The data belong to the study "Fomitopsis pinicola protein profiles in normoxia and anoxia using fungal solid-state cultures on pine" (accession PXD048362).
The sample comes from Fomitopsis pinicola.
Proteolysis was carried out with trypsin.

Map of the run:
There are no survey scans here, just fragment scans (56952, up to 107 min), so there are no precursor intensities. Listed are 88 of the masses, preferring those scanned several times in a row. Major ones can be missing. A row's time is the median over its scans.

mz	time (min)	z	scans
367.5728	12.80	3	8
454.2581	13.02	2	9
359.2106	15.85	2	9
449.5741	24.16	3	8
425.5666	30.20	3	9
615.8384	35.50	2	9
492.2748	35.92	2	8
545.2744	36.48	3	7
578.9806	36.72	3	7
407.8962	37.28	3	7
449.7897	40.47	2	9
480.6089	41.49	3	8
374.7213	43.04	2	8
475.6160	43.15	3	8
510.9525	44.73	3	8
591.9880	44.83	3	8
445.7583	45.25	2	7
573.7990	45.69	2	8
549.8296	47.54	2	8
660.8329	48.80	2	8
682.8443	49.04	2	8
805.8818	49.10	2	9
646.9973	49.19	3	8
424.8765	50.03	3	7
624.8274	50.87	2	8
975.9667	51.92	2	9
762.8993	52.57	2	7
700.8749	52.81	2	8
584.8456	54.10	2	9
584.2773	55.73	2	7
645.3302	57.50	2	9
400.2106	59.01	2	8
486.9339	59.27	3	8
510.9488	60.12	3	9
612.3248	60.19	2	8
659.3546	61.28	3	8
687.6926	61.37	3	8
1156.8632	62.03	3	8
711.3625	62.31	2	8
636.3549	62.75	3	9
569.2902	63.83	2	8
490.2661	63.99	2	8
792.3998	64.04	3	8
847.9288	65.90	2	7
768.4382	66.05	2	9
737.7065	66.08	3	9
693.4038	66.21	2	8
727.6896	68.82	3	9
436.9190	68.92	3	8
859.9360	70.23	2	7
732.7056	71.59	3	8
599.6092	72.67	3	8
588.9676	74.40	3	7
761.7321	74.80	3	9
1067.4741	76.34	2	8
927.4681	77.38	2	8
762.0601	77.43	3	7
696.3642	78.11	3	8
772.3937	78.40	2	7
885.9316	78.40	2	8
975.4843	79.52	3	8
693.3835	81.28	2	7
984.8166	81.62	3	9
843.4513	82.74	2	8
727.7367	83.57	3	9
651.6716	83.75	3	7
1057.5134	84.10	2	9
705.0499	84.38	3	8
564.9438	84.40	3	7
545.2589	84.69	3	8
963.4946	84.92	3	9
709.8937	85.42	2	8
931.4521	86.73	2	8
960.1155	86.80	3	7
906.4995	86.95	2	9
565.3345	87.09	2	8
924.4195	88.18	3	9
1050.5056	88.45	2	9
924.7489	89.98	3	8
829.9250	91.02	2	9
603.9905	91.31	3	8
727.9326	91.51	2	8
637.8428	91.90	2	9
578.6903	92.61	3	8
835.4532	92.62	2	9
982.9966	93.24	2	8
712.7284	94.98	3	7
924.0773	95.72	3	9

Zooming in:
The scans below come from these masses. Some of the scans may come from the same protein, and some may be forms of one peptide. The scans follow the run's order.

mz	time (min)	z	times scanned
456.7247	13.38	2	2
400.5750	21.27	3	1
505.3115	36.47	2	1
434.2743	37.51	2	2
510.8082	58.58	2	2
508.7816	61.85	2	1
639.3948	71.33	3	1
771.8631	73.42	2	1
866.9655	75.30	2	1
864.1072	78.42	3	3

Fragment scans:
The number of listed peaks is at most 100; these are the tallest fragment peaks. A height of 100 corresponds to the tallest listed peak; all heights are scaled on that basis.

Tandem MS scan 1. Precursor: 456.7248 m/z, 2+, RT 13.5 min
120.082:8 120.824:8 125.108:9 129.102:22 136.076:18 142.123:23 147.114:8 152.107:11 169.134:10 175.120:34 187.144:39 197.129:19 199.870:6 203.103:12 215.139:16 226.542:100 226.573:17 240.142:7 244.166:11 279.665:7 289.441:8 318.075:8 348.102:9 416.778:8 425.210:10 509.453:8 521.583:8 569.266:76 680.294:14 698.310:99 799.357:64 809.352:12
Candidate peptides:
1. LTEGSSYR (confidence 0.99)
Protein: 40S ribosomal protein S27 (FOMPIDRAFT_1164358, S8E2U8, Fomitopsis schrenkii)
Annotation:
- 175.12: y1
- 425.21: y3
- 569.27: y5
- 698.31: y6
- 799.36: y7
- 215.14: b2
- 680.29: y6-H2O
- 197.13: b2-H2O
- 187.14: a2
- 136.08: immonium Y

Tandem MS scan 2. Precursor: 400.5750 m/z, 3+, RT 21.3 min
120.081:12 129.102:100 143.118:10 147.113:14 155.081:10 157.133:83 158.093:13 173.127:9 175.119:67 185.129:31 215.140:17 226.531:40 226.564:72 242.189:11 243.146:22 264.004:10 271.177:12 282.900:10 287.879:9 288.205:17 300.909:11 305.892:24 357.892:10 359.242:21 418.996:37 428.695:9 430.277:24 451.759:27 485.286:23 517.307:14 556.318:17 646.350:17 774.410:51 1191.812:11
Candidate peptides:
1. ALIKQESAAIR (confidence 0.99)
Protein: AP-1 complex subunit gamma (FOMPIDRAFT_1023632, S8E7K4, Fomitopsis schrenkii)
Annotation:
- 175.12: y1
- 288.21: y2
- 359.24: y3
- 430.28: y4
- 517.31: y5
- 646.35: y6
- 774.41: y7
- 451.76: y8++
- 185.13: b2
- 158.09: y1-NH3
- 271.18: y2-NH3
- 556.32: y10-NH3++
- 157.13: a2
- 242.19: IK internal

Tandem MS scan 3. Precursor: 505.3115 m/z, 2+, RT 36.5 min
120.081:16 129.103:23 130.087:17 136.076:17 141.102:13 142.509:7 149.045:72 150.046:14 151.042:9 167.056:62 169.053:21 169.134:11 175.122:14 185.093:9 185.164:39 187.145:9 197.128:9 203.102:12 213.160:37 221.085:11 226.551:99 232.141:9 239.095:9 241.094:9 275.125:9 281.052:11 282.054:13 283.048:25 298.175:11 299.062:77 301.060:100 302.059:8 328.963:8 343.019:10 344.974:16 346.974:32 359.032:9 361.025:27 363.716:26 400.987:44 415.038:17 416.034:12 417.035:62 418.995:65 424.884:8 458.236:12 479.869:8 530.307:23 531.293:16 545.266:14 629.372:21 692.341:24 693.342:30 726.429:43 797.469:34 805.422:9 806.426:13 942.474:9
Candidate peptides:
1. VIAPVGANIR (confidence 0.99)
Protein: AP-1 complex subunit gamma (FOMPIDRAFT_1023632, S8E7K4, Fomitopsis schrenkii)
Annotation:
- 175.12: y1
- 530.31: y5
- 629.37: y6
- 726.43: y7
- 363.72: y7++
- 797.47: y8
- 213.16: b2
- 185.16: a2
Probably co-isolated: TTIFSPEGR, charge 2, m/z 504.26; its peaks: b2 203.10, y2 232.14, y4 458.24, y5 545.27, y6 692.34, y7 805.42

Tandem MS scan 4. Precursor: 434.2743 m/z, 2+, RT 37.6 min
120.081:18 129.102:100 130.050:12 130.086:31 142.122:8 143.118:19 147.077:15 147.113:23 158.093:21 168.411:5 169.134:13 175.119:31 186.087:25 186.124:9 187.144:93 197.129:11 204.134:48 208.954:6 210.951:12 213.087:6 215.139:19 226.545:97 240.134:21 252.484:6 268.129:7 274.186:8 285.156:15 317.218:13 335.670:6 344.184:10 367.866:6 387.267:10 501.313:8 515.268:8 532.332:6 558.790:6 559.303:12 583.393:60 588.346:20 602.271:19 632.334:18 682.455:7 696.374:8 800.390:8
Candidate peptides:
1. NAVPVLVR (confidence 0.98)
Protein: AP-1 complex subunit gamma (FOMPIDRAFT_1023632, S8E7K4, Fomitopsis schrenkii)
Annotation:
- 175.12: y1
- 274.19: y2
- 387.27: y3
- 583.39: y5
- 682.46: y6
- 186.09: b2
- 285.16: b3
- 268.13: b3-NH3
- 158.09: a2

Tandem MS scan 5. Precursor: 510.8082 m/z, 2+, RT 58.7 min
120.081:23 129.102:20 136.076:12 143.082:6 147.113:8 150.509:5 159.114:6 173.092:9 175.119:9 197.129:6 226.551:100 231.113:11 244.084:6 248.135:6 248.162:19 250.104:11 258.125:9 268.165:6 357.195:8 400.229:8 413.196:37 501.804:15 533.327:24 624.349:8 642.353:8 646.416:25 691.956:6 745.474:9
Candidate peptides:
1. QFVLTAITK (confidence 0.99)
Protein: AP-1 complex subunit gamma (FOMPIDRAFT_1023632, S8E7K4, Fomitopsis schrenkii)
Annotation:
- 147.11: y1
- 248.16: y2
- 533.33: y5
- 646.42: y6
- 745.47: y7
- 129.10: y1-H2O
- 258.13: b2-H2O
- 357.20: b3-H2O
- 642.35: b6-H2O
- 248.14: a2
- 501.80: parent-H2O++
- 120.08: immonium F

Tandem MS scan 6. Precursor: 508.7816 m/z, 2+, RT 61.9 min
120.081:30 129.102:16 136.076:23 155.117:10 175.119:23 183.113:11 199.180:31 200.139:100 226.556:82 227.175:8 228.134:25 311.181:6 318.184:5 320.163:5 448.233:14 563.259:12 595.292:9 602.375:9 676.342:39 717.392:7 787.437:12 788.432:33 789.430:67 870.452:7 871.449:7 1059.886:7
Candidate peptides:
1. NIILDC[Carbamidomethyl]LR (confidence 0.99)
Protein: AP-1 complex subunit gamma (FOMPIDRAFT_1023632, S8E7K4, Fomitopsis schrenkii)
Annotation:
- 175.12: y1
- 448.23: y3
- 563.26: y4
- 676.34: y5
- 789.43: y6
- 228.13: b2
- 200.14: a2
- 199.18: II-CO internal
- 227.18: II internal

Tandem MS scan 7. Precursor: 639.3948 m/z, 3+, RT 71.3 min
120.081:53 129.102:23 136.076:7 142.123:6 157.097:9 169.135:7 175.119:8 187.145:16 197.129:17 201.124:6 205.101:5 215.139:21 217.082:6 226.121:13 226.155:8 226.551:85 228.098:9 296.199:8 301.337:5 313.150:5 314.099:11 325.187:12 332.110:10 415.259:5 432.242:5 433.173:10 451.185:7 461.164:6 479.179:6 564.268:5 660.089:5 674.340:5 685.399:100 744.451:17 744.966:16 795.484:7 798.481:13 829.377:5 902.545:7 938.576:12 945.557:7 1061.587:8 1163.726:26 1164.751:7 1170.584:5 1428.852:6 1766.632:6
Candidate peptides:
1. ITLTPQVPKPGVVNILAR (confidence 0.90)
Protein: AP-1 complex subunit gamma (FOMPIDRAFT_1023632, S8E7K4, Fomitopsis schrenkii)
Annotation:
- 175.12: y1
- 938.58: y9
- 1163.73: y11
- 744.45: y14++
- 215.14: b2
- 197.13: b2-H2O
- 187.15: a2
Probably co-isolated: ESDFLPNLVSR, charge 2, m/z 638.83; its peaks: b2 217.08, b3 332.11, b4 479.18, y6 685.40, y7 798.48, y8 945.56

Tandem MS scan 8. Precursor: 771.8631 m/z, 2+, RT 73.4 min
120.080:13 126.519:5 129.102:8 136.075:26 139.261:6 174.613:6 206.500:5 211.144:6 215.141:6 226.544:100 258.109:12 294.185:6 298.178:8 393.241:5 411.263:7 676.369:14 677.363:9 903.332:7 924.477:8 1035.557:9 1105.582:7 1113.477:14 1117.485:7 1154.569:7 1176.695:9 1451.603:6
Candidate peptides:
1. AEGMTEFTPIGDFK (confidence 0.90)
Protein: Rap-GAP domain-containing protein (FOMPIDRAFT_1166653, S8DVZ4, Fomitopsis schrenkii)
Annotation:
- 294.19: y2
- 676.37: y6
- 924.48: y8
- 1154.57: y10
- 258.11: b3
- 129.10: y1-H2O
- 120.08: immonium F

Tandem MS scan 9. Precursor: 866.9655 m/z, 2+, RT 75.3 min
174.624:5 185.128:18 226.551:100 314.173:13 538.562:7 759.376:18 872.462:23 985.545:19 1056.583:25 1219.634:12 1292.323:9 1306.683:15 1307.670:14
Candidate peptides:
1. ALELSYALINEQNVR (confidence 0.99)
Protein: AP-1 complex subunit gamma (FOMPIDRAFT_1023632, S8E7K4, Fomitopsis schrenkii)
Annotation:
- 759.38: y6
- 872.46: y7
- 985.55: y8
- 1056.58: y9
- 1219.63: y10
- 1306.68: y11
- 185.13: b2
- 314.17: b3

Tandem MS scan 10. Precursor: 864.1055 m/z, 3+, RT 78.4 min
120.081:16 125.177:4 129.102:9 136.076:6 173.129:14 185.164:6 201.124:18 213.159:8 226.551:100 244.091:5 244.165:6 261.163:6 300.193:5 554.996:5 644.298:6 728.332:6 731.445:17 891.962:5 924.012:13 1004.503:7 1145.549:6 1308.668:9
Candidate peptides:
1. SLVTTGYSPEHDVSGITDPFLQVK (confidence 0.60)
2. other (confidence 0.40)
Protein: AP-1 complex subunit gamma (FOMPIDRAFT_1023632, S8E7K4, Fomitopsis schrenkii), if the peptide is right
Annotation:
- 244.17: y4++
- 731.45: y6
- 201.12: b2
- 300.19: b3
- 644.30: b12++
- 129.10: y1-H2O
- 728.33: b14-H2O++
- 173.13: a2
- 120.08: immonium F
- 136.08: immonium Y

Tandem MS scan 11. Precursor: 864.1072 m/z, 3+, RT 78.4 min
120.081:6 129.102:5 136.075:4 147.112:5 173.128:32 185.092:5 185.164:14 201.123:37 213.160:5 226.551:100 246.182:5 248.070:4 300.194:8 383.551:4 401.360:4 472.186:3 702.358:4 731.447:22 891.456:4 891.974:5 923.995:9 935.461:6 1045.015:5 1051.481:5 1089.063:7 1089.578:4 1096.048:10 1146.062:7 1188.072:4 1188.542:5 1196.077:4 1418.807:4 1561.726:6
Candidate peptides:
1. SLVTTGYSPEHDVSGITDPFLQVK (confidence 0.90)
Protein: AP-1 complex subunit gamma (FOMPIDRAFT_1023632, S8E7K4, Fomitopsis schrenkii)
Annotation:
- 147.11: y1
- 246.18: y2
- 731.45: y6
- 891.46: y16++
- 1045.02: y19++
- 1146.06: y21++
- 201.12: b2
- 300.19: b3
- 129.10: y1-H2O
- 173.13: a2
- 120.08: immonium F
- 136.08: immonium Y

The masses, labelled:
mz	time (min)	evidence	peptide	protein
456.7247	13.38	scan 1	LTEGSSYR	40S ribosomal protein S27 (S8E2U8)
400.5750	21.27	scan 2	ALIKQESAAIR	AP-1 complex subunit gamma (S8E7K4)
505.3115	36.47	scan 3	VIAPVGANIR	AP-1 complex subunit gamma (S8E7K4)
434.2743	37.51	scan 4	NAVPVLVR	AP-1 complex subunit gamma (S8E7K4)
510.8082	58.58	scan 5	QFVLTAITK	AP-1 complex subunit gamma (S8E7K4)
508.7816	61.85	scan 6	NIILDC[Carbamidomethyl]LR	AP-1 complex subunit gamma (S8E7K4)
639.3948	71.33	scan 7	ITLTPQVPKPGVVNILAR	AP-1 complex subunit gamma (S8E7K4)
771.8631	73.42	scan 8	AEGMTEFTPIGDFK	Rap-GAP domain-containing protein (S8DVZ4)
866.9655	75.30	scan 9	ALELSYALINEQNVR	AP-1 complex subunit gamma (S8E7K4)
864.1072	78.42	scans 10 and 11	SLVTTGYSPEHDVSGITDPFLQVK	AP-1 complex subunit gamma (S8E7K4)

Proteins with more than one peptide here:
- Scans 2, 3, 4, 5, 6, 7, 9 and 11: 8 peptides of AP-1 complex subunit gamma (FOMPIDRAFT_1023632, S8E7K4, Fomitopsis schrenkii). These scans cover residues 24-34, 213-220, 224-247, 347-354, 364-378, 524-532, 736-753 and 799-808 of its 839 residues. Scan 10 may belong here too.